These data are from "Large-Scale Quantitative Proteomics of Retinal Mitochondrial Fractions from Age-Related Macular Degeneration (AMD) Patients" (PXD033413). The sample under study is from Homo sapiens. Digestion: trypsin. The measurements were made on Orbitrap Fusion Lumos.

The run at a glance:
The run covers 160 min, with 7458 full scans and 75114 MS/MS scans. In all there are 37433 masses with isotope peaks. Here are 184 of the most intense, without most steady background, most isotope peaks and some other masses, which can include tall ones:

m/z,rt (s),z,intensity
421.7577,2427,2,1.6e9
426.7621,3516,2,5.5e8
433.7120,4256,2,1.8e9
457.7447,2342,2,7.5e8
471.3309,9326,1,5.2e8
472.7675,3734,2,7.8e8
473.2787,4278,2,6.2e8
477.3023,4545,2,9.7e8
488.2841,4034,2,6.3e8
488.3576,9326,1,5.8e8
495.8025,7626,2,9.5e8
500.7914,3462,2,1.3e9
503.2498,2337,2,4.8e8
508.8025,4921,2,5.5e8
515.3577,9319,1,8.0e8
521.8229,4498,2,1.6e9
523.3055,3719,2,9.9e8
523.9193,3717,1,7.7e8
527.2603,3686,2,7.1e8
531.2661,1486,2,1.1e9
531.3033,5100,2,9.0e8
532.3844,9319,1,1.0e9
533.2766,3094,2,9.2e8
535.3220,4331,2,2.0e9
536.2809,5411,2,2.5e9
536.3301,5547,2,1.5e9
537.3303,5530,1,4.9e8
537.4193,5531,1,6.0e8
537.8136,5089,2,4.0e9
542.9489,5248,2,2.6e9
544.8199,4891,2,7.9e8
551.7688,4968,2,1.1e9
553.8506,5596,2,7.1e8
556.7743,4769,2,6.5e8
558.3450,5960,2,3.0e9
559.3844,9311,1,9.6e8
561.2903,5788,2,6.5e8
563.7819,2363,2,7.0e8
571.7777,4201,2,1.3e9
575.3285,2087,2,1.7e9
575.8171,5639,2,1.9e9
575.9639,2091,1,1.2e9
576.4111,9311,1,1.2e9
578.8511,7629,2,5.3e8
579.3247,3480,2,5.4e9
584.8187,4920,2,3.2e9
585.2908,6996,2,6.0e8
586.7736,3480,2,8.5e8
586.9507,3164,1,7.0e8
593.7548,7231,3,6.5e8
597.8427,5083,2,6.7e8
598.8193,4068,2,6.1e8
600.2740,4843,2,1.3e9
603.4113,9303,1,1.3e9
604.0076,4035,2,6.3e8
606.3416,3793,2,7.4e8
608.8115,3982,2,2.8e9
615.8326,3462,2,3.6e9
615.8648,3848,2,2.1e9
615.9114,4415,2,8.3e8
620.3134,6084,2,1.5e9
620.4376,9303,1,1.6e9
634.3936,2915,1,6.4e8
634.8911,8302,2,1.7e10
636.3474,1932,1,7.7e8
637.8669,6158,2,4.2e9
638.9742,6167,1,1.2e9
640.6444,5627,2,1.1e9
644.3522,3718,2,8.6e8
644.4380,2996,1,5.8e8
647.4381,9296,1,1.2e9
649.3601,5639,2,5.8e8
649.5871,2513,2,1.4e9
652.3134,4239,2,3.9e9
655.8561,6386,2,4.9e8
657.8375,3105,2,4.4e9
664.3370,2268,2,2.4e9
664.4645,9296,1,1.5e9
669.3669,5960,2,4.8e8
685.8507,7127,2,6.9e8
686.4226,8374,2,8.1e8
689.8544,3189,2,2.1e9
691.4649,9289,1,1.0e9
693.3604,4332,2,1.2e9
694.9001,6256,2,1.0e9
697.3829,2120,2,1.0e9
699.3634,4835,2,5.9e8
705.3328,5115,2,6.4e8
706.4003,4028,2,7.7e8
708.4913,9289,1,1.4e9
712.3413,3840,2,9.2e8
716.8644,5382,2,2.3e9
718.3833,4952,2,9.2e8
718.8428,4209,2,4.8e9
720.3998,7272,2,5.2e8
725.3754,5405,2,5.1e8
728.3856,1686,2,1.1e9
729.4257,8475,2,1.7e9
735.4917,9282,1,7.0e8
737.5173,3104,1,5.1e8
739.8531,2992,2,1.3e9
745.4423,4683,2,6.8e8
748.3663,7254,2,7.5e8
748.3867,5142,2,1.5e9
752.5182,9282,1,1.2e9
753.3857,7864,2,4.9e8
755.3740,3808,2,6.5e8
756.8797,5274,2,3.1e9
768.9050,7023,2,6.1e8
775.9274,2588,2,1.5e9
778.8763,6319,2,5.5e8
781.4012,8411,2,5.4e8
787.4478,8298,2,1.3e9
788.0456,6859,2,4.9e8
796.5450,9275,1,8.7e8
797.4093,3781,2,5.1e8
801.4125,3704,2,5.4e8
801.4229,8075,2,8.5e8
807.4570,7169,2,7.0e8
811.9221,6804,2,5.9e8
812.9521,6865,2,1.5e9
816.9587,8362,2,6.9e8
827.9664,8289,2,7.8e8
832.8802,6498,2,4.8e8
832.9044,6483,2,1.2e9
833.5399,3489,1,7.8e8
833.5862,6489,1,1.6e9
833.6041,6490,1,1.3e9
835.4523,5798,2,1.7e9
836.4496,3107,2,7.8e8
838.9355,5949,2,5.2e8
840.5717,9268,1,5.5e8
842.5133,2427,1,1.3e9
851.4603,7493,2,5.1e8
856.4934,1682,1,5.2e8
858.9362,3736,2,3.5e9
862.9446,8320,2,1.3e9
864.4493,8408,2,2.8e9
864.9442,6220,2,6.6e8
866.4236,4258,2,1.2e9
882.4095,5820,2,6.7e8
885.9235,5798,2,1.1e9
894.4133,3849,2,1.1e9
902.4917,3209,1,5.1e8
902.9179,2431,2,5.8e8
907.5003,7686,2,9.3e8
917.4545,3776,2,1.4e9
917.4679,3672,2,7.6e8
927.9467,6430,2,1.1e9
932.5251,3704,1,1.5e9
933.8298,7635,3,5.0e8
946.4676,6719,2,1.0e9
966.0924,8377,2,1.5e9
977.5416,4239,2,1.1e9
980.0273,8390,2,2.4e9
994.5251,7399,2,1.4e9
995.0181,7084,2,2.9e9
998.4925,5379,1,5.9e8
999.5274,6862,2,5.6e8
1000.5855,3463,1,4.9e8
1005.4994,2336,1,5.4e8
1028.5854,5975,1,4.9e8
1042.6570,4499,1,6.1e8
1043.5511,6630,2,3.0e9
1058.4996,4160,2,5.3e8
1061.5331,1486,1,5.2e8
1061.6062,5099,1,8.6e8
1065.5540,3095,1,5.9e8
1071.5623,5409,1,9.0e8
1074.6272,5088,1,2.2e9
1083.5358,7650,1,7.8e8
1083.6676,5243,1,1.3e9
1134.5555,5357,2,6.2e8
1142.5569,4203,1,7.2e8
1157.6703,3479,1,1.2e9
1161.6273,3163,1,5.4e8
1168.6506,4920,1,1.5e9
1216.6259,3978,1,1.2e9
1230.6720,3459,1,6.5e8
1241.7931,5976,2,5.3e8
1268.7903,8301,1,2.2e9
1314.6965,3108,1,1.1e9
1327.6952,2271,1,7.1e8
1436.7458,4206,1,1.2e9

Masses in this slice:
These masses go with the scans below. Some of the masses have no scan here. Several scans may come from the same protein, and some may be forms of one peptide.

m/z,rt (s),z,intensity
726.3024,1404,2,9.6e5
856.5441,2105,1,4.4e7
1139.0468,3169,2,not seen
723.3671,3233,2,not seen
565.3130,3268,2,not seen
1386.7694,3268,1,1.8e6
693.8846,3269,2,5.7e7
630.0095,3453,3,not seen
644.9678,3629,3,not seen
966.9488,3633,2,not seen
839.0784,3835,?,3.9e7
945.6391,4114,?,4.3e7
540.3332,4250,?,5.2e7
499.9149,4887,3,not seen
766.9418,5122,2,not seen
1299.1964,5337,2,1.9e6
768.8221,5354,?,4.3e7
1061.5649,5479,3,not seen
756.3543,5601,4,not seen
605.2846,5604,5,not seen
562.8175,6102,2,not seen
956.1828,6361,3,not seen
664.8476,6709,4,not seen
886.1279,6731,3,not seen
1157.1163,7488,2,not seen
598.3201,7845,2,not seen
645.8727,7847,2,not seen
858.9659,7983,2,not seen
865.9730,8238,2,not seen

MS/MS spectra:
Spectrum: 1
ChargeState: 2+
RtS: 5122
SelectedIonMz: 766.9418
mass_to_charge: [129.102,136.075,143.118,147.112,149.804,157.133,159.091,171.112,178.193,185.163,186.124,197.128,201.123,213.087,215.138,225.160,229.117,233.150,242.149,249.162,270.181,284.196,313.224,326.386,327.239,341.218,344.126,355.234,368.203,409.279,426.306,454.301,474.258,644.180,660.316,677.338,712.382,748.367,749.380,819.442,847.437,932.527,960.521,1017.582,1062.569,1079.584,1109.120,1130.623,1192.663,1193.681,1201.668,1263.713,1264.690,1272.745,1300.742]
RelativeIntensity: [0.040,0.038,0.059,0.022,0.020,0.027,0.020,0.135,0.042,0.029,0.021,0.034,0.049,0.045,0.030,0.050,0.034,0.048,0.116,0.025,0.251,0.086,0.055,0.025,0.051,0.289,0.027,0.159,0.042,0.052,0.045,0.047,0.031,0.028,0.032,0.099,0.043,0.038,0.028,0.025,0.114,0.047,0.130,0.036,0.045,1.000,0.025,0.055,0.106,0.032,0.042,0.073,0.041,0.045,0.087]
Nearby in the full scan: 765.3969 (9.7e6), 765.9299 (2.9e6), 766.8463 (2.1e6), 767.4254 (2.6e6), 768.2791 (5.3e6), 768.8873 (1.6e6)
First choice: VAVAIPNRPPDAVLT 0.99
Protein: Peroxisomal multifunctional enzyme type 2 (HSD17B4, P51659)
Labelled peaks:
y2	233.150
y7	712.382
y10	1079.584
y11	1192.663
y12	1263.713
b2	171.112
b3	270.181
b4	341.218
b5	454.301
b11	1130.623
b12	1201.668
b13	1300.742
y2-H2O	215.138
y10-NH3	1062.569
a2	143.118
a4	313.224
a5	426.306
a13	1272.745
int PD	213.087
int AVA	242.149
int VAI	284.196
int AVAI	355.234
int PNR	368.203
int PNRPPD	677.338

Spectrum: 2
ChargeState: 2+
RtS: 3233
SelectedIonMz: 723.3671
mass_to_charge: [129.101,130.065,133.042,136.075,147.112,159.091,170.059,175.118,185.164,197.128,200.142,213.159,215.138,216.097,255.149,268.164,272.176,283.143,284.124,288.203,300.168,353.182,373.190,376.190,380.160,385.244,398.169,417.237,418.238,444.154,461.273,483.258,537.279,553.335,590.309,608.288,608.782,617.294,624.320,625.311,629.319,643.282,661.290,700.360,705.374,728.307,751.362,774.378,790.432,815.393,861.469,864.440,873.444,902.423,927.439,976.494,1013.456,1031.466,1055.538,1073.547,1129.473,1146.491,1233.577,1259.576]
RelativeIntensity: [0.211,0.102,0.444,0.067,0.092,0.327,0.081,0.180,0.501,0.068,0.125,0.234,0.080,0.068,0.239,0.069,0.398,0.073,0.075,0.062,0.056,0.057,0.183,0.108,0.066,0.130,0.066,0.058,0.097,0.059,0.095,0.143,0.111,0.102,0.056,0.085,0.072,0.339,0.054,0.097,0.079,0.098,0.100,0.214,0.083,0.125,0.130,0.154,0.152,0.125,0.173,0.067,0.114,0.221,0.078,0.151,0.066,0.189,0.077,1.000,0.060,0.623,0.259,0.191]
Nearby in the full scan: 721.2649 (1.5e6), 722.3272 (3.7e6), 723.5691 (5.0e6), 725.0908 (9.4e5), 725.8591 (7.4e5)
First choice: VIC[Carbamidomethyl]PDASLEDAKK 0.99
Protein: Parkinson disease protein 7 (PARK7, Q99497)
Labelled peaks:
y1	147.112
y4	461.273
y5	590.309
y7	790.432
y8	861.469
y9	976.494
y10	1073.547
y10(2+)	537.279
y11	1233.577
y11(2+)	617.294
b2	213.159
b3	373.190
y1-H2O	129.101
y10-H2O	1055.538
y11-H2O(2+)	608.288
y11-NH3(2+)	608.782
a2	185.164
int PDA	284.124
int C[Carbamidomethyl]PDA	444.154
immonium C(cam)	133.042

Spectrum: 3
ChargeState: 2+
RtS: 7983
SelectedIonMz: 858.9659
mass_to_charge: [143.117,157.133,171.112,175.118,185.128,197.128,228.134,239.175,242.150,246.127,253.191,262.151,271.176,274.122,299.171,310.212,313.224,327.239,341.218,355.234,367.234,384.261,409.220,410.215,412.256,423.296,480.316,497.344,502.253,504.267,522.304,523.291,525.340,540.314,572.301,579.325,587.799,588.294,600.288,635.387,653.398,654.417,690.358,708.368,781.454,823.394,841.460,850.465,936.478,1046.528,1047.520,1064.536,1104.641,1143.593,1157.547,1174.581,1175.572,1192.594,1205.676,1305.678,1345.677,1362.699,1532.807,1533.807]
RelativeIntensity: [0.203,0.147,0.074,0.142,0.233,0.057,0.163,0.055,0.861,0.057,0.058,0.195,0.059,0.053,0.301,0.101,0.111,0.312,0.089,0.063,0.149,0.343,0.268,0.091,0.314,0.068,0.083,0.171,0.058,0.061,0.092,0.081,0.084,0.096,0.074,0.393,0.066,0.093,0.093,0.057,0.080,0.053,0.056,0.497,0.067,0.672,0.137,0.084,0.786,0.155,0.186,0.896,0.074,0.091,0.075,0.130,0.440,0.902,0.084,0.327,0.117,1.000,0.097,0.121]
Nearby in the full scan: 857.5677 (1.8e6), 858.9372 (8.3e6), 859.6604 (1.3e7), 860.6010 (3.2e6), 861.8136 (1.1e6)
First choice: LAGLGLQQLDEGLFSR 0.99
Protein: Vasorin (VASN, Q6EMK4)
Labelled peaks:
y1	175.118
y2	262.151
y3	409.220
y4	522.304
y5	579.325
y6	708.368
y7	823.394
y8	936.478
y9	1064.536
y10	1192.594
y11	1305.678
y12	1362.699
y14	1532.807
b2	185.128
b3	242.150
b4	355.234
b5	412.256
b6	525.340
b7	653.398
b8	781.454
y6-H2O	690.358
y9-H2O	1046.528
y10-H2O	1174.581
y10-NH3	1175.572
y10-H2O(2+)	587.799
y12-NH3	1345.677
b7-H2O	635.387
a2	157.133
a4	327.239
a5	384.261
a6	497.344
int GL-CO	143.117
int GL	171.112
int GLG	228.134
int GLQ	299.171
int GLGL	341.218
y14 iso1	1533.807

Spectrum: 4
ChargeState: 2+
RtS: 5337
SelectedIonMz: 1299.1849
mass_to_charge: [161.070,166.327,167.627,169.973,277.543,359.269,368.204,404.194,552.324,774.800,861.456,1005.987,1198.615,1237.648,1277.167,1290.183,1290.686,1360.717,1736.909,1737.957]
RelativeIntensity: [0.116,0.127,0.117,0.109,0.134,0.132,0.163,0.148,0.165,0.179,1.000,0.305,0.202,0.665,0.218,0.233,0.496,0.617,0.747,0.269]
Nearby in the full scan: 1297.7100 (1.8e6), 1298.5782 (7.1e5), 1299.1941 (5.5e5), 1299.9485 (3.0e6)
First choice: AIPNRPPDAVLTDTTSLNQAALYR 0.60
Protein: Peroxisomal multifunctional enzyme type 2 (HSD17B4, P51659), if the peptide is right
Labelled peaks:
y11	1237.648
y16	1736.909
b5	552.324
b8	861.456
b13	1360.717
y22-NH3(2+)	1198.615
p-H2O(2+)	1290.183
int PNR	368.204
p-H2O(2+) iso1	1290.686

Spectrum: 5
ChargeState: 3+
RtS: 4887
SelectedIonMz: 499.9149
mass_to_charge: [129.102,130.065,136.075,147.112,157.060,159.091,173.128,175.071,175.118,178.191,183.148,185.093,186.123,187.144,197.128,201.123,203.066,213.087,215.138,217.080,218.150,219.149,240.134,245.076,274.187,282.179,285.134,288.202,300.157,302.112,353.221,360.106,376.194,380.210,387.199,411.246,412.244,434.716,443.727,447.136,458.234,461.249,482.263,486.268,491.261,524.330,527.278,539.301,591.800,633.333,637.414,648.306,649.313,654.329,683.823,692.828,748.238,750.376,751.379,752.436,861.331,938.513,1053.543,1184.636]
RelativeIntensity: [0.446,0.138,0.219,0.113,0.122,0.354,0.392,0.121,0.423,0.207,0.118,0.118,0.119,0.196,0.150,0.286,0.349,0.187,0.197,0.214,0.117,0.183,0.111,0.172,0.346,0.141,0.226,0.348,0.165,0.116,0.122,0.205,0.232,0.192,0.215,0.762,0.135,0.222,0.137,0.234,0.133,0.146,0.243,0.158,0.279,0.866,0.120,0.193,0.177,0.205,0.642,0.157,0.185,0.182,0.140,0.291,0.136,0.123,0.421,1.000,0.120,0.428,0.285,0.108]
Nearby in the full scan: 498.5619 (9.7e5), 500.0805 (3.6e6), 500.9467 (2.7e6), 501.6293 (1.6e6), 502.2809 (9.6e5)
First choice: ISDEDWDIIHRV 0.99
Protein: Peroxisomal multifunctional enzyme type 2 (HSD17B4, P51659)
Labelled peaks:
y2	274.187
y3	411.246
y4	524.330
y5	637.414
y6	752.436
y7	938.513
y8	1053.543
y8(2+)	527.278
y9(2+)	591.800
y10(2+)	649.313
y11(2+)	692.828
b2	201.123
b7	861.331
y7-NH3(2+)	461.249
y11-H2O(2+)	683.823
a2	173.128
int SD-CO	175.071
int SD	203.066
int DE-CO	217.080
int DE	245.076
int DW	302.112
int DED	360.106
int SDED	447.136
immonium W	159.091

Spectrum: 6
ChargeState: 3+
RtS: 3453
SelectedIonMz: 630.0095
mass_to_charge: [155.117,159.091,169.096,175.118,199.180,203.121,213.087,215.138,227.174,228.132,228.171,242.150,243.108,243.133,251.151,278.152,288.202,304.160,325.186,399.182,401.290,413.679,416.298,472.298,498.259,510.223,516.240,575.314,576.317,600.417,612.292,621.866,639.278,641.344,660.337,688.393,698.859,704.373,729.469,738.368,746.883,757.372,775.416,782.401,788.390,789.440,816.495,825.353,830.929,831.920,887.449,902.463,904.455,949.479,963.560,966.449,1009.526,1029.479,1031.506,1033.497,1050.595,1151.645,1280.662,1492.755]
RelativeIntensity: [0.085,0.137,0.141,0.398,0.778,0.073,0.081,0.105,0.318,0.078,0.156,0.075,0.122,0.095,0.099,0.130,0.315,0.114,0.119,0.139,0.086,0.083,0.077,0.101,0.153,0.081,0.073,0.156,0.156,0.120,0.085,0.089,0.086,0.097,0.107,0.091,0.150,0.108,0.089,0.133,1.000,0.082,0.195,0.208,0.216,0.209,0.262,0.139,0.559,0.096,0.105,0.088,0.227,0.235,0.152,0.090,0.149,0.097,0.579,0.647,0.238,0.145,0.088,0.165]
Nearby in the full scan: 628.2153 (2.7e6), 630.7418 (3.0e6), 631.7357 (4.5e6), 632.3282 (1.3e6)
First choice: VKPAPDETSFSEALLKR 0.99
Protein: Interleukin enhancer-binding factor 2 (ILF2, Q12905)
Labelled peaks:
y1	175.118
y3	416.298
y5	600.417
y6	729.469
y7	816.495
y8	963.560
y9	1050.595
y10	1151.645
y10(2+)	576.317
y11	1280.662
y13	1492.755
y13(2+)	746.883
y14(2+)	782.401
y15(2+)	830.929
b2	228.171
y13-NH3(2+)	738.368

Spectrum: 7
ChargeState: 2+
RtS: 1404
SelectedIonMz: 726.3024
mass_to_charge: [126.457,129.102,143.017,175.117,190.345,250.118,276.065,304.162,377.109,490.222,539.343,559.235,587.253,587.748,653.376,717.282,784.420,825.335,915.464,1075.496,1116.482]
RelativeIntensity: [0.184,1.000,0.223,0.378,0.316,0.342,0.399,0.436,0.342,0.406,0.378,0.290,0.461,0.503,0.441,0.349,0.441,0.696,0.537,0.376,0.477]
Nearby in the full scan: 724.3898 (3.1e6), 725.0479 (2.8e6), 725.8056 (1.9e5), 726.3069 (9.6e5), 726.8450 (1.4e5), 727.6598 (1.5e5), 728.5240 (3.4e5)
First choice: C[Carbamidomethyl]DTC[Carbamidomethyl]MMNVHKR 0.99
Protein: Protein kinase C beta type (PRKCB, P05771)
Labelled peaks:
y1	175.117
y4	539.343
y5	653.376
y6	784.420
y7	915.464
y8	1075.496
b2	276.065
b3	377.109

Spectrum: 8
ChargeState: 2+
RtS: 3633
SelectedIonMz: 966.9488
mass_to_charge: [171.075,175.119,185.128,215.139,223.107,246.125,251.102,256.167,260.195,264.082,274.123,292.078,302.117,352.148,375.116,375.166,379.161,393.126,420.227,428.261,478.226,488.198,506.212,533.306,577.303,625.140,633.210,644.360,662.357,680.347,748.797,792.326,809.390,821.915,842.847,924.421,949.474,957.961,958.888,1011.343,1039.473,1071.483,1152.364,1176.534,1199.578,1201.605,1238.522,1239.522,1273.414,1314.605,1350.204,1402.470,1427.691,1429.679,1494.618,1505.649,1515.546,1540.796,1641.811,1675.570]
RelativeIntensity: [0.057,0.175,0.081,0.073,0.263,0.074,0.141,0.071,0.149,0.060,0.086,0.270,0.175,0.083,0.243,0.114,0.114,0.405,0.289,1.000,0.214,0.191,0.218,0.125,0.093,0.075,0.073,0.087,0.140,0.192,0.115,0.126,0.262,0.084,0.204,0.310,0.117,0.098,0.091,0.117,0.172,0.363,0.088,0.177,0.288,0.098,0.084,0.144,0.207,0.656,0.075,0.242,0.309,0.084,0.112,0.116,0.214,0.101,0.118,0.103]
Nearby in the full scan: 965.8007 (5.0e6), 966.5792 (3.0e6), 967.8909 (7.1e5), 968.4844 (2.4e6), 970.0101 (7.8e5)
First choice: MC[Carbamidomethyl]TLIDKFDEHDGPVR 0.99
Protein: Coatomer subunit alpha (COPA, P53621)
Labelled peaks:
y1	175.119
y4	428.261
y6	680.347
y7	809.390
y8	924.421
y9	1071.483
y10	1199.578
y11	1314.605
y12	1427.691
y14	1641.811
b2	292.078
b3	393.126
b4	506.212
b12	1505.649
b3-H2O	375.116
b4-H2O	488.198
a2	264.082
int TL	215.139
Probable second peptide in the scan: SYTSC[Carbamidomethyl]C[Carbamidomethyl]HDFDELC[Carbamidomethyl]LK (2+), giving b2 251.102, y2 260.195, b3 352.148, y3 420.227, y5 662.357, y8 1039.473, y9 1176.534, b11 1402.470, b12 1515.546, b13 1675.570

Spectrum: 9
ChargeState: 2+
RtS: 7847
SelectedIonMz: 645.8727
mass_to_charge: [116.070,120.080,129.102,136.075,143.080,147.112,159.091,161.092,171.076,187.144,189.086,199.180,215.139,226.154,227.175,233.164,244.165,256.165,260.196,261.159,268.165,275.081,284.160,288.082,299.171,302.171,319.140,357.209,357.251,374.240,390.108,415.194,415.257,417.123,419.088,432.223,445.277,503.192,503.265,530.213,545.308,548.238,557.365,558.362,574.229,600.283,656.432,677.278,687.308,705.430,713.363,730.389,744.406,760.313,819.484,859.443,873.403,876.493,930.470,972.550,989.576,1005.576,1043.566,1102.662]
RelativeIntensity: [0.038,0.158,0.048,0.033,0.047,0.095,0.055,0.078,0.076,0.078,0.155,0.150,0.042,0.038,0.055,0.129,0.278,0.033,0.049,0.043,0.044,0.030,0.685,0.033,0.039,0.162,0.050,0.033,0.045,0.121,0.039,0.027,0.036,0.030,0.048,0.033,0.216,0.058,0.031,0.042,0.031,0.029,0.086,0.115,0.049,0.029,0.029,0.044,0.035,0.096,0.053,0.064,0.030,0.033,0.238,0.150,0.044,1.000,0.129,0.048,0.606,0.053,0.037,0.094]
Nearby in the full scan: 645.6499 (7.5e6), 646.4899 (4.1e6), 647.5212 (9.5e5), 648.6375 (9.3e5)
First choice: STIIGNFIANLK 0.99
Protein: Probable arginine--tRNA ligase, mitochondrial (RARS2, Q5T160)
Labelled peaks:
y1	147.112
y2	260.196
y3	374.240
y4	445.277
y5	558.362
y6	705.430
y8	876.493
y9	989.576
y10	1102.662
b2	189.086
b3	302.171
b4	415.257
y1-H2O	129.102
y3-NH3	357.209
y9-NH3	972.550
b2-H2O	171.076
b3-H2O	284.160
a2	161.092
int TI-CO	187.144
int II-CO	199.180
int TI	215.139
int II	227.175
int IAN	299.171
int GNF	319.140
int IGNF	432.223
immonium F	120.080
Probable second peptide in the scan: FLDGDELTLADC[Carbamidomethyl]NLLPK (3+), giving y2 244.165, b2 261.159, y3 357.251, b5 548.238, b6 677.278, y6 744.406, y8 930.470

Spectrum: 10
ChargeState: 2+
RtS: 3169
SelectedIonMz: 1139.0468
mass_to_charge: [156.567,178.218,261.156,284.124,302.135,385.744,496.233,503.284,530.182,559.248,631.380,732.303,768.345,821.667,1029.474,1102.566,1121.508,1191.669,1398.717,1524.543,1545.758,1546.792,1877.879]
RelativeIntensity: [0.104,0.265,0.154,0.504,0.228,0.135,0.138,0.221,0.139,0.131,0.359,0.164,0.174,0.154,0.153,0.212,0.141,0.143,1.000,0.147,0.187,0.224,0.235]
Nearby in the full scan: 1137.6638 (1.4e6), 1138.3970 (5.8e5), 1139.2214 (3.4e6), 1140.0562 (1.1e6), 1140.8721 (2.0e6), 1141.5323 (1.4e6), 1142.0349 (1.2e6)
First choice: ATEVSEDFPAQEENVKLENK 0.90
Protein: Protein C-mannosyl-transferase DPY19L3 (DPY19L3, Q6ZPD9)
Labelled peaks:
y2	261.156
y4	503.284
y5	631.380
y9	1102.566
y12	1398.717
b3	302.135
b7	732.303
b3-H2O	284.124

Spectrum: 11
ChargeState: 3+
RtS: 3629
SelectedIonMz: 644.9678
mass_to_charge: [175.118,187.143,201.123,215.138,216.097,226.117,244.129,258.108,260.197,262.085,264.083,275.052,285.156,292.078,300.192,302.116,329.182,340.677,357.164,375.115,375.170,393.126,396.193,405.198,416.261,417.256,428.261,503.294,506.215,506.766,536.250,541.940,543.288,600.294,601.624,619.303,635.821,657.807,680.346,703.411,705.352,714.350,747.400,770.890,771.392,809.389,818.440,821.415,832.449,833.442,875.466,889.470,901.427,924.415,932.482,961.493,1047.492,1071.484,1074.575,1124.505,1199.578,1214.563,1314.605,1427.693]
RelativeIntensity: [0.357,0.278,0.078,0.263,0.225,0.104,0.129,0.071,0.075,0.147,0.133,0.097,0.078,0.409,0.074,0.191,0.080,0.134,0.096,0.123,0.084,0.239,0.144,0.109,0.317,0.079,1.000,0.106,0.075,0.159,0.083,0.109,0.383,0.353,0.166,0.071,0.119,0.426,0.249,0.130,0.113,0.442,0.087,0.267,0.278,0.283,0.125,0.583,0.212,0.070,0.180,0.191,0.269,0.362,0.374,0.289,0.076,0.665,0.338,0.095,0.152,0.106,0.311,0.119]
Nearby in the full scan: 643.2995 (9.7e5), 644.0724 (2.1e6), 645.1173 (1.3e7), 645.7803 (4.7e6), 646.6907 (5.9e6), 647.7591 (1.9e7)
The same neutral mass as scan 8, in a different charge state and at about the same time. Shared peaks include that scan's y4, y6, y7, y8, y9, y10, y11 and y12.
First choice: MC[Carbamidomethyl]TLIDKFDEHDGPVR 0.99
Protein: Coatomer subunit alpha (COPA, P53621)
Labelled peaks:
y1	175.118
y4	428.261
y5	543.288
y6	680.346
y6(2+)	340.677
y7	809.389
y7(2+)	405.198
y8	924.415
y9	1071.484
y9(2+)	536.250
y10	1199.578
y10(2+)	600.294
y11	1314.605
y11(2+)	657.807
y12	1427.693
y12(2+)	714.350
y13(2+)	770.890
y14(2+)	821.415
y15(2+)	901.427
b2	292.078
b3	393.126
b4	506.215
b9	1124.505
y7-H2O(2+)	396.193
b3-H2O	375.115
a2	264.083
int TL-CO	187.143
int TL	215.138
int DK	244.129
int C[Carbamidomethyl]T	262.085
int C[Carbamidomethyl]TL	375.170
y13(2+) iso1	771.392

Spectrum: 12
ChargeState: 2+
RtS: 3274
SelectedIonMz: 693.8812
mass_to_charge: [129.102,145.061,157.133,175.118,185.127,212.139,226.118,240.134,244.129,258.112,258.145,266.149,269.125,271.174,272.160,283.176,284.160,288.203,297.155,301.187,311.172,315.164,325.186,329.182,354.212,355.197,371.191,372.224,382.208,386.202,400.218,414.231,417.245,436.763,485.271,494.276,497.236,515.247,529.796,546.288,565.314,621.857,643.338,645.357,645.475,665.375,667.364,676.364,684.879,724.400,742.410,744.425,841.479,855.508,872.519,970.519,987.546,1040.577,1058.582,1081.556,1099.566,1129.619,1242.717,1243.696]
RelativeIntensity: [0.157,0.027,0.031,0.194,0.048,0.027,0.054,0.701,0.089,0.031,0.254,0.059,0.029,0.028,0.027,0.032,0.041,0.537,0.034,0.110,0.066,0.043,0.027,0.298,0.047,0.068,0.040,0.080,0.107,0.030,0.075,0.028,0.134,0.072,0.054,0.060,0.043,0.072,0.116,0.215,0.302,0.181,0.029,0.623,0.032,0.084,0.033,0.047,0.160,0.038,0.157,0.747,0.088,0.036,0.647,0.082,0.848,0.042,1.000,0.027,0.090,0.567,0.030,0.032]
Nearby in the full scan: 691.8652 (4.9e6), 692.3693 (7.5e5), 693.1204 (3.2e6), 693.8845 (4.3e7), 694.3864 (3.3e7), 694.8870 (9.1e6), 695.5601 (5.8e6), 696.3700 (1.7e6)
First choice: GSLAADKVVEEIR 0.99
Protein: Peroxisomal multifunctional enzyme type 2 (HSD17B4, P51659)
Labelled peaks:
y1	175.118
y2	288.203
y3	417.245
y4	546.288
y5	645.357
y6	744.425
y7	872.519
y7(2+)	436.763
y8	987.546
y8(2+)	494.276
y9	1058.582
y9(2+)	529.796
y10	1129.619
y10(2+)	565.314
y11(2+)	621.857
y12(2+)	665.375
b2	145.061
b3	258.145
b4	329.182
b5	400.218
b6	515.247
b7	643.338
b8	742.410
b9	841.479
b10	970.519
b11	1099.566
y2-NH3	271.174
y8-H2O(2+)	485.271
y9-H2O	1040.577
b3-H2O	240.134
b4-H2O	311.172
b5-H2O	382.208
b6-H2O	497.236
b8-H2O	724.400
b11-H2O	1081.556
a4	301.187
a5	372.224
p-H2O(2+)	684.879
int LA-CO	157.133
int LA	185.127
int DK	244.129
int SLA	272.160
int ADK	315.164
int LAAD	371.191
int AADK	386.202
int ADKV	414.231

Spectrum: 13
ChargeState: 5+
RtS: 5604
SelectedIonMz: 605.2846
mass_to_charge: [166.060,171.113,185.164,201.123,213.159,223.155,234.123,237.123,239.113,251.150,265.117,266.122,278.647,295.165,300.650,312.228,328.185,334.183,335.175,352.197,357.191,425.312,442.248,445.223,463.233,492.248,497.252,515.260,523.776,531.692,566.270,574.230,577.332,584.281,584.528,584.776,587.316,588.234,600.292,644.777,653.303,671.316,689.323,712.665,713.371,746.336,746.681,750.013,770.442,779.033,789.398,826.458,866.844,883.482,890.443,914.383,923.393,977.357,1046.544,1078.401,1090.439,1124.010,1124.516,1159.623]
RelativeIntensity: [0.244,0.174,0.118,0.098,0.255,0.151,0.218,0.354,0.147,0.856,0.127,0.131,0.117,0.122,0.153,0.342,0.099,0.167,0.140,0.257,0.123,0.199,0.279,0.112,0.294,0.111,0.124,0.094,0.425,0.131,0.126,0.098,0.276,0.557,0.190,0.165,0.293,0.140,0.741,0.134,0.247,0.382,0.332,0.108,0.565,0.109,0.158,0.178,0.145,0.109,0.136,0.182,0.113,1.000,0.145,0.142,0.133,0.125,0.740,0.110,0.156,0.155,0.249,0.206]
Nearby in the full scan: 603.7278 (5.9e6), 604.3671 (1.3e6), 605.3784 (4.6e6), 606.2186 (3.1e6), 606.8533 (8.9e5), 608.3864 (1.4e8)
First choice: IHTYSSPTFC[Carbamidomethyl]DHC[Carbamidomethyl]GSLLYGLIHQGMK 0.99
Protein: Protein kinase C beta type (PRKCB, P05771)
Labelled peaks:
y3	335.175
y4	463.233
y5	600.292
y5(2+)	300.650
y6	713.371
y6(2+)	357.191
y7	826.458
y8	883.482
y8(2+)	442.248
y8(3+)	295.165
y9	1046.544
y9(2+)	523.776
y10	1159.623
y18(3+)	712.665
b2	251.150
b3	352.197
b4	515.260
b6	689.323
y4-H2O	445.223
b3-H2O	334.183
b4-H2O	497.252
b5-H2O	584.281
b6-H2O	671.316
b15-H2O(2+)	866.844
b16-H2O(2+)	923.393
a2	223.155
int GL	171.113
int SL	201.123
int TY-CO	237.123
int HT	239.113
int TY	265.117
int HQ	266.122

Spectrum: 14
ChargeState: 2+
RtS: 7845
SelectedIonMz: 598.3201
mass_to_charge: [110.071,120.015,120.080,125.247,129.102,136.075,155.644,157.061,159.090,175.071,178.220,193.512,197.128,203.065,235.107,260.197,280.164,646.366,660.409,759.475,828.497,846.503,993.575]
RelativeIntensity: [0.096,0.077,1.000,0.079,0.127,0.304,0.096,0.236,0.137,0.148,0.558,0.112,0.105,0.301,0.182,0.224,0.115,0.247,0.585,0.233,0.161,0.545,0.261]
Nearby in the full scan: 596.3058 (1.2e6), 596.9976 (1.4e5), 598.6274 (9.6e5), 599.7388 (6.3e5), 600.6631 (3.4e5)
First choice: SDFSVWTILK 0.99
Protein: Oxysterol-binding protein-related protein 2 (OSBPL2, Q9H1P3)
Labelled peaks:
y2	260.197
y5	660.409
y6	759.475
y7	846.503
y8	993.575
b2	203.065
y1-H2O	129.102
y7-H2O	828.497
a2	175.071
int FS	235.107
immonium F	120.080
immonium W	159.090

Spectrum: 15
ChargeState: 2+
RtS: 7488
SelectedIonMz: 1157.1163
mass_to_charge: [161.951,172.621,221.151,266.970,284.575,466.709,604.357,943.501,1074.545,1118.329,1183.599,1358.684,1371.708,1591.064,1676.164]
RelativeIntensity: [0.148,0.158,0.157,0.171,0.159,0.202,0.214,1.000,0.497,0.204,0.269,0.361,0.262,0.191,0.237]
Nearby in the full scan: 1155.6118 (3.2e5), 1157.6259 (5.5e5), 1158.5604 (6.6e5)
First choice: LSVLTVQDVGQVMPGANVC[Carbamidomethyl]VVK 0.60
Protein: Disco-interacting protein 2 homolog A (DIP2A, Q14689), if the peptide is right
Labelled peaks:
y5	604.357
y9	943.501
y10	1074.545
y13	1358.684

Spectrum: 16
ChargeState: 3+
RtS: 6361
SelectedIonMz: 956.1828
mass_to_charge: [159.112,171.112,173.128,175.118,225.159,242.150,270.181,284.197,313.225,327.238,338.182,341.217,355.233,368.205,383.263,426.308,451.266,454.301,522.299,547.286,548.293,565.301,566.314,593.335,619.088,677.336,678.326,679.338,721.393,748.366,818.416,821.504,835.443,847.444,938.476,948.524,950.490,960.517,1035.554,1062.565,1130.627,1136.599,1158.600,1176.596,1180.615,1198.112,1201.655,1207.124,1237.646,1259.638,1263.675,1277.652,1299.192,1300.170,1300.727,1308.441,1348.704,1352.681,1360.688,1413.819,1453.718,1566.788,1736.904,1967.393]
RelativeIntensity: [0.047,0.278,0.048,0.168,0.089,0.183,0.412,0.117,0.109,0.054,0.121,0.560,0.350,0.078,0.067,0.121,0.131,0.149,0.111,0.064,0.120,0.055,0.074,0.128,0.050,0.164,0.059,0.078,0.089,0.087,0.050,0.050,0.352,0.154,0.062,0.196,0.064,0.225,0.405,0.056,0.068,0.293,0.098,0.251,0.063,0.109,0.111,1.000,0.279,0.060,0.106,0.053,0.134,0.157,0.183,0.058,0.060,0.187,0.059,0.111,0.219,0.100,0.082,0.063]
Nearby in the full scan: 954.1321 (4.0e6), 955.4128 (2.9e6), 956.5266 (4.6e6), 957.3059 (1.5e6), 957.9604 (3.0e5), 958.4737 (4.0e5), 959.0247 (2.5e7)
Relative to scan 1, this peptide measures about 1333.66 Da heavier. Recurring here: that scan's b2, b3, b4, b5, b11, b12 and b13. Moved by the same mass: that scan's y2 to 1566.788 (y14 here).
First choice: VAVAIPNRPPDAVLTDTTSLNQAALYR 0.99
Protein: Peroxisomal multifunctional enzyme type 2 (HSD17B4, P51659)
Labelled peaks:
y1	175.118
y2	338.182
y3	451.266
y4	522.299
y5	593.335
y6	721.393
y7	835.443
y8	948.524
y9	1035.554
y10	1136.599
y11	1237.646
y12	1352.681
y13	1453.718
y14	1566.788
y16	1736.904
y21(2+)	1158.600
y22(2+)	1207.124
y23(2+)	1263.675
y24(2+)	1299.192
y25(2+)	1348.704
b2	171.112
b3	270.181
b4	341.217
b5	454.301
b8	821.504
b11	1130.627
b12	1201.655
b13	1300.727
b14	1413.819
y7-NH3	818.416
y22-H2O(2+)	1198.112
a4	313.225
a5	426.308
int AVA	242.150
int VAI	284.197
int AVAI	355.233
int PNR	368.205
int PNRPPD	677.336

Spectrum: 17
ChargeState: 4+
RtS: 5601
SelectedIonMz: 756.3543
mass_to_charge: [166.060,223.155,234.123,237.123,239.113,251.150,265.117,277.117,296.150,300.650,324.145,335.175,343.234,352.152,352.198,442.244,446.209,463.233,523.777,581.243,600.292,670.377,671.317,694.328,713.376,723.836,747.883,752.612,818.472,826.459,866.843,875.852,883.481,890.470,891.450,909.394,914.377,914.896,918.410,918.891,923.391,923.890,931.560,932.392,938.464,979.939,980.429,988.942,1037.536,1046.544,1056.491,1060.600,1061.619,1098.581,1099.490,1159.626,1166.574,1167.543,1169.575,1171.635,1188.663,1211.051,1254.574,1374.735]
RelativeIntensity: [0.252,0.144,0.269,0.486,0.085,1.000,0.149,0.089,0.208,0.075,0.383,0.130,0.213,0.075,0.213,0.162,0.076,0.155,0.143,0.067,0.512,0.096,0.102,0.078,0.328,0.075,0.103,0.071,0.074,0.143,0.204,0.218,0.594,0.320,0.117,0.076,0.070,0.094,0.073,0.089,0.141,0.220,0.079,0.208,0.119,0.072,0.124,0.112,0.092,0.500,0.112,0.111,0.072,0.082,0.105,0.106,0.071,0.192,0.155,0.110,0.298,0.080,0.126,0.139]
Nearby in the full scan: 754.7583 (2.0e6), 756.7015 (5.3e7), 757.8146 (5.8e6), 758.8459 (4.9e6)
Same neutral mass as scan 13, in a different charge state and at about the same time. Shared peaks include that scan's y5(2+), y6, y7, y8, y8(2+), y9, y9(2+) and y10.
First choice: IHTYSSPTFC[Carbamidomethyl]DHC[Carbamidomethyl]GSLLYGLIHQGMK 0.99
Protein: Protein kinase C beta type (PRKCB, P05771)
Labelled peaks:
y3	335.175
y4	463.233
y5	600.292
y5(2+)	300.650
y6	713.376
y7	826.459
y8	883.481
y8(2+)	442.244
y9	1046.544
y9(2+)	523.777
y10	1159.626
y20(2+)	1167.543
y21(2+)	1211.051
y22(2+)	1254.574
b2	251.150
b3	352.198
b15(2+)	875.852
b16(2+)	932.392
b17(2+)	988.942
y4-NH3	446.209
b6-H2O	671.317
b15-H2O(2+)	866.843
b16-H2O(2+)	923.391
a2	223.155
int TY-CO	237.123
int HT	239.113
int TY	265.117
int TYS	352.152
b16-H2O(2+) iso1	923.890
Probable second peptide in the scan: HWQEITFNLPVK (2+), giving b2 324.145, y3 343.234, b4 581.243, b5 694.328, y7 818.472, y8 931.560, b8 1056.491, y9 1060.600, b9 1169.575, y10 1188.663, y11 1374.735

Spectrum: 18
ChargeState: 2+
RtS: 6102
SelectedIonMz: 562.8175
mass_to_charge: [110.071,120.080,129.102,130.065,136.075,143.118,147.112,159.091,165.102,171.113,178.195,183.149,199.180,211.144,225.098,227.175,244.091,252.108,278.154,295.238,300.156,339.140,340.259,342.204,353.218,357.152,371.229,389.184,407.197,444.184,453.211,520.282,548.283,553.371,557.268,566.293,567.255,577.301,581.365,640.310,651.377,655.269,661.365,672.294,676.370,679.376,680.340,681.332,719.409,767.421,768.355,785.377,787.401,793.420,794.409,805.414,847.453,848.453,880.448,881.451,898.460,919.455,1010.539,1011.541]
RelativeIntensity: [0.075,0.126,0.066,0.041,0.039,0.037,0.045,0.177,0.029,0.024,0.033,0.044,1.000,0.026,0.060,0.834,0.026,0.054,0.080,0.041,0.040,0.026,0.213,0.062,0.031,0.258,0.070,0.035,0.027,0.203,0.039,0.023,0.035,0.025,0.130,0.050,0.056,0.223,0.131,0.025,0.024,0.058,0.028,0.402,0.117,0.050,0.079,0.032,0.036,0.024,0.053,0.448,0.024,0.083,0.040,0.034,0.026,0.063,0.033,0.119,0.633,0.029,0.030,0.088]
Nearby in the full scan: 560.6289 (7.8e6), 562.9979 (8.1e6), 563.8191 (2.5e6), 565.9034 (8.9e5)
First choice: LLLLDLSHNS 0.99
Protein: Vasorin (VASN, Q6EMK4)
Labelled peaks:
y3	357.152
y4	444.184
y5	557.268
y6	672.294
y7	785.377
y8	898.460
y9	1011.541
b2	227.175
b3	340.259
y3-H2O	339.140
y6-NH3	655.269
y7-NH3	768.355
y8-H2O	880.448
a2	199.180
int SH	225.098
int HN	252.108
int LLD	342.204
int DLSH	453.211
immonium H	110.071

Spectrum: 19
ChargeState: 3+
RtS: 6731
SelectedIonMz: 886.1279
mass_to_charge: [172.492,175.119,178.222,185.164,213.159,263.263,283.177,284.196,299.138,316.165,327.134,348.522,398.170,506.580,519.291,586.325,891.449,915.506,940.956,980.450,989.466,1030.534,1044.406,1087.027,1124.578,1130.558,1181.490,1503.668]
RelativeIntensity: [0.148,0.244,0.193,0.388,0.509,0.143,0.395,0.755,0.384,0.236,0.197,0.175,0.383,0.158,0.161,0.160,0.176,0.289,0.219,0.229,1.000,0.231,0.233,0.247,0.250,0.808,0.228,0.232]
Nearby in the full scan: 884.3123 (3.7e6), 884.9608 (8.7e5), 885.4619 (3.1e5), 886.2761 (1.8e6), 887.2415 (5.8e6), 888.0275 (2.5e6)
First choice: VLALPGKPPFLTQLHSC[Carbamidomethyl]FQTMDR 0.90
Protein: Protein kinase C beta type (PRKCB, P05771)
Labelled peaks:
y1	175.119
y8	1044.406
y9	1181.490
y15(2+)	940.956
y16(2+)	989.466
y19(2+)	1130.558
b2	213.159
b3	284.196
y16-H2O(2+)	980.450
a2	185.164
int PGK	283.177

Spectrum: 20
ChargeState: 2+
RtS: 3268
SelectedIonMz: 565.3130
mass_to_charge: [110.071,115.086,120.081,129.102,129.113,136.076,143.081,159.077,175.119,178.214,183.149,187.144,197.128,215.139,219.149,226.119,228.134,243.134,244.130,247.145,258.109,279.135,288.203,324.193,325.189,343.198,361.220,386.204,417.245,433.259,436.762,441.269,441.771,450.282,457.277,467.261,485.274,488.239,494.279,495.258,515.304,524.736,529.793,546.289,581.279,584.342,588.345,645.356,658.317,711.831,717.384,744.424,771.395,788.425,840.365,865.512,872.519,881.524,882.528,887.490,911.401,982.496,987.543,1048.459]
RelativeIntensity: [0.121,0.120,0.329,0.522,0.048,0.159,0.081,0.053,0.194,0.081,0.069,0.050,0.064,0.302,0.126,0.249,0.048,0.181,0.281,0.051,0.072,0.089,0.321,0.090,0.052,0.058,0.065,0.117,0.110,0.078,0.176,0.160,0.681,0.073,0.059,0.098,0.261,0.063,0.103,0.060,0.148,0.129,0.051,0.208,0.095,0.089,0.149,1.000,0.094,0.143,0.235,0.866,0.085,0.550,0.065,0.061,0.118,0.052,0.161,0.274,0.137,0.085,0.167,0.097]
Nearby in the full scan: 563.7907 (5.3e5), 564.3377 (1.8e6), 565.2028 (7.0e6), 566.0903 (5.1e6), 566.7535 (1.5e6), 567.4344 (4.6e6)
Against scan 12, this peptide measures about 257.14 Da lighter. Recurring here: that scan's y4, y5, y6, y7, y7(2+), y8, y8(2+) and y9(2+). Shifted by that mass: scan 12's b5 to 143.081 (b2 here), b6 to 258.109 (b3 here), b7 to 386.204 (b4 here), b8 to 485.274 (b5 here), b9 to 584.342 (b6 here).
First choice: AADKVVEEIR 0.99
Protein: Peroxisomal multifunctional enzyme type 2 (HSD17B4, P51659)
Labelled peaks:
y1	175.119
y2	288.203
y3	417.245
y4	546.289
y5	645.356
y6	744.424
y7	872.519
y7(2+)	436.762
y8	987.543
y8(2+)	494.279
y9(2+)	529.793
b2	143.081
b3	258.109
b4	386.204
b5	485.274
b6	584.342
b5-H2O	467.261
a2	115.086
a5	457.277
int DKV	343.198
immonium R	129.113

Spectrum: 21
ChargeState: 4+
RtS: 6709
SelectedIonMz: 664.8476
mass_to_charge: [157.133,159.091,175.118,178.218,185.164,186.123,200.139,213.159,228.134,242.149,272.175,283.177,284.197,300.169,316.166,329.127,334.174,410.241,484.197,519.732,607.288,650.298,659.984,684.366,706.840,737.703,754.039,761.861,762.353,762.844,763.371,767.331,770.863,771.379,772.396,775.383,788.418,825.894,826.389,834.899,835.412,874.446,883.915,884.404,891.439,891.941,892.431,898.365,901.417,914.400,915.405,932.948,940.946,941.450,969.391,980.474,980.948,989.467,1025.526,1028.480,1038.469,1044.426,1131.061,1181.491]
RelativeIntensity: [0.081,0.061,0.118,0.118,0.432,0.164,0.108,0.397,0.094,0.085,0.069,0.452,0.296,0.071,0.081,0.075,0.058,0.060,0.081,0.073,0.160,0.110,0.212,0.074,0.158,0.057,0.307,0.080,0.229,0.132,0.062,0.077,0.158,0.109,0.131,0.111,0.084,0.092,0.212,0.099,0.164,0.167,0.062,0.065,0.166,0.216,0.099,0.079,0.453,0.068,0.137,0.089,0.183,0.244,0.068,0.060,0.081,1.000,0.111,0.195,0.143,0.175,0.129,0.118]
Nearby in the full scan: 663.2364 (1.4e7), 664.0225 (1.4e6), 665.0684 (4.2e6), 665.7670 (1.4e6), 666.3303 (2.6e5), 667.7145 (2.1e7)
Same neutral mass as scan 19, in a different charge state and at about the same time. Shared peaks include scan 19's b2, b3, y1, y8, y9, y15(2+) and y16(2+).
First choice: VLALPGKPPFLTQLHSC[Carbamidomethyl]FQTMDR 0.99
Protein: Protein kinase C beta type (PRKCB, P05771)
Labelled peaks:
y1	175.118
y5	650.298
y8	1044.426
y9	1181.491
y12(2+)	762.353
y14(2+)	892.431
y15(2+)	940.946
y16(2+)	989.467
y16(3+)	659.984
y19(3+)	754.039
b2	213.159
b3	284.197
y14-NH3(2+)	883.915
y16-H2O(2+)	980.474
y16-NH3(2+)	980.948
a2	185.164
int PGK	283.177
y15(2+) iso1	941.450
Probable second peptide in the scan: FSVIC[Carbamidomethyl]PAVLQQLNFHPC[Carbamidomethyl]EDRPK (4+), giving b5 607.288, b7 775.383, b8 874.446, y7 901.417

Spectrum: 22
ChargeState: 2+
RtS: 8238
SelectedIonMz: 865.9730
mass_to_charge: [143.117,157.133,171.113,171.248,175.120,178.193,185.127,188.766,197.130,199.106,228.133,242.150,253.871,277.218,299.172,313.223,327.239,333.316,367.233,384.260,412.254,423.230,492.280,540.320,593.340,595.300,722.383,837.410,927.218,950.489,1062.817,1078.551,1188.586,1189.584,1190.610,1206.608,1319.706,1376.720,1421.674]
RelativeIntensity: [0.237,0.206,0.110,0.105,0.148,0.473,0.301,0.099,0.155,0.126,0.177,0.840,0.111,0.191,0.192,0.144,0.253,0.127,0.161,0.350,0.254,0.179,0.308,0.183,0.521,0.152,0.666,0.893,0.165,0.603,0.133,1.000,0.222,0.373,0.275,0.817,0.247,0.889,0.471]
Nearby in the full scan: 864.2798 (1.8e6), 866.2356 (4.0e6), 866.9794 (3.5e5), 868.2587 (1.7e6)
Compared with scan 3, the neutral mass is about 14.01 Da heavier. Recurring here: that scan's b2, b3 and b5. Moved by the same mass: scan 3's y3 to 423.230, y5 to 593.340, y6 to 722.383, y7 to 837.410, y8 to 950.489.
First choice: LAGLGLQQLDEGLFSR[Methyl] 0.50; LAGLGLQQLDE[Methyl]GLFSR 0.05
The site of the modification is ambiguous.
Protein: Vasorin (VASN, Q6EMK4), if the peptide is right
Labelled peaks, taking the likeliest candidate:
y3	423.230
y5	593.340
y6	722.383
y7	837.410
y8	950.489
y9	1078.551
y10	1206.608
y11	1319.706
y12	1376.720
b2	185.127
b3	242.150
b5	412.254
y10-H2O	1188.586
y10-NH3	1189.584
y10-NH3(2+)	595.300
a2	157.133
a5	384.260
int GL-CO	143.117
int GL	171.113
int GLG	228.133
int GLQ	299.172

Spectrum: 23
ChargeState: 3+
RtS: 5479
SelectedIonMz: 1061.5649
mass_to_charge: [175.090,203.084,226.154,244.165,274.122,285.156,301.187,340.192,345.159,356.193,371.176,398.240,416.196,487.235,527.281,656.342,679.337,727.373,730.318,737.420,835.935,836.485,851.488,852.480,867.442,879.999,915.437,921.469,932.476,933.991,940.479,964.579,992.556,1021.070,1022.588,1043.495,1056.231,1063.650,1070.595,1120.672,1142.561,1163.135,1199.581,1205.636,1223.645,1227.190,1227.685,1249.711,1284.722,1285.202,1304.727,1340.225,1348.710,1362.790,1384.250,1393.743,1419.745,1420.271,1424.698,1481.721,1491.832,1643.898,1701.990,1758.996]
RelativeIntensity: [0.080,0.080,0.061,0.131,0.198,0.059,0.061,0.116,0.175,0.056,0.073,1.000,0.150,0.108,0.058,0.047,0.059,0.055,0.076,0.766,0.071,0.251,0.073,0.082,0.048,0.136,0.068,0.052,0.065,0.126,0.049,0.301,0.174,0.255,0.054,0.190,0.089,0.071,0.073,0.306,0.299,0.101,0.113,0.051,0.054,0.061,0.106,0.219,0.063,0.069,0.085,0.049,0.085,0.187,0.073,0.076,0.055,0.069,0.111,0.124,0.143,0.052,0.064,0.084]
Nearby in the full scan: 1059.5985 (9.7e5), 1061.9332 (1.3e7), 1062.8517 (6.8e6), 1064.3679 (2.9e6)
First choice: AMAAAAQDKGQVGPGAGPLELEGVKVPLEPGPK 0.99
Protein: Vasorin (VASN, Q6EMK4)
Labelled peaks:
y2	244.165
y3	301.187
y4	398.240
y5	527.281
y7	737.420
y8	836.485
y9	964.579
y10	1063.650
y11	1120.672
y12	1249.711
y13	1362.790
y14	1491.832
y16	1701.990
y16(2+)	851.488
y17	1758.996
y17(2+)	879.999
y20(2+)	992.556
y21(2+)	1021.070
y22(2+)	1070.595
y24(2+)	1163.135
y25(2+)	1227.190
y26(2+)	1284.722
y28(2+)	1384.250
b2	203.084
b3	274.122
b4	345.159
b5	416.196
b6	487.235
b8	730.318
b10	915.437
b11	1043.495
b12	1142.561
b13	1199.581
b16	1424.698
b17	1481.721
b26(2+)	1223.645
y2-H2O	226.154
y27-NH3(2+)	1340.225
a2	175.090
int GQV	285.156
y25(2+) iso1	1227.685

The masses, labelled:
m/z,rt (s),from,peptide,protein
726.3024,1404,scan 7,C[Carbamidomethyl]DTC[Carbamidomethyl]MMNVHKR,PRKCB
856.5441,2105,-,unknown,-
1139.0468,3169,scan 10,ATEVSEDFPAQEENVKLENK,DPY19L3
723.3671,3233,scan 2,VIC[Carbamidomethyl]PDASLEDAKK,PARK7
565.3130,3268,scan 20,AADKVVEEIR,HSD17B4
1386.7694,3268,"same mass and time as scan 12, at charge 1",GSLAADKVVEEIR,HSD17B4
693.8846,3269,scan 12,GSLAADKVVEEIR,HSD17B4
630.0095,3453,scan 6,VKPAPDETSFSEALLKR,ILF2
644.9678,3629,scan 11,MC[Carbamidomethyl]TLIDKFDEHDGPVR,COPA
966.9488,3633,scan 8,MC[Carbamidomethyl]TLIDKFDEHDGPVR,COPA
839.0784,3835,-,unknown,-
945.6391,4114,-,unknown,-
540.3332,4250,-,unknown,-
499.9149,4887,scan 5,ISDEDWDIIHRV,HSD17B4
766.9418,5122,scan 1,VAVAIPNRPPDAVLT,HSD17B4
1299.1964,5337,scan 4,AIPNRPPDAVLTDTTSLNQAALYR (uncertain),"HSD17B4, if the peptide is right"
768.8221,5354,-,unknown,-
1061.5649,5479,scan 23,AMAAAAQDKGQVGPGAGPLELEGVKVPLEPGPK,VASN
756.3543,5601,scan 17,IHTYSSPTFC[Carbamidomethyl]DHC[Carbamidomethyl]GSLLYGLIHQGMK,PRKCB
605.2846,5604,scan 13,IHTYSSPTFC[Carbamidomethyl]DHC[Carbamidomethyl]GSLLYGLIHQGMK,PRKCB
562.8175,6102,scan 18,LLLLDLSHNS,VASN
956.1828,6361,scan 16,VAVAIPNRPPDAVLTDTTSLNQAALYR,HSD17B4
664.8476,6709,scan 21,VLALPGKPPFLTQLHSC[Carbamidomethyl]FQTMDR,PRKCB
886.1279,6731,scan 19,VLALPGKPPFLTQLHSC[Carbamidomethyl]FQTMDR,PRKCB
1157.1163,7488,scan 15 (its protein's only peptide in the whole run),LSVLTVQDVGQVMPGANVC[Carbamidomethyl]VVK (uncertain),"DIP2A, if the peptide is right (rests on one peptide)"
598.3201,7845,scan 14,SDFSVWTILK,OSBPL2
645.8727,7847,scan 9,STIIGNFIANLK,RARS2
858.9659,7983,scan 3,LAGLGLQQLDEGLFSR,VASN
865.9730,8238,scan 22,LAGLGLQQLDEGLFSR[Methyl] (uncertain),"VASN, if the peptide is right"

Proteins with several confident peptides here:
- Scans 1, 5, 12, 16 and 20: 5 peptides of Peroxisomal multifunctional enzyme type 2 (HSD17B4, P51659). These scans cover residues 51-63, 111-122 and 480-506 of its 736 residues. Scan 4 may belong here too.
- Scans 3, 18 and 23: 3 peptides of Vasorin (VASN, Q6EMK4). These scans cover residues 171-180, 199-214 and 604-636 of its 673 residues. Scan 22 may belong here too.
- Scans 7, 13, 17, 19 and 21: 3 peptides of Protein kinase C beta type (PRKCB, P05771). These scans cover residues 106-142 and 393-415 of its 671 residues.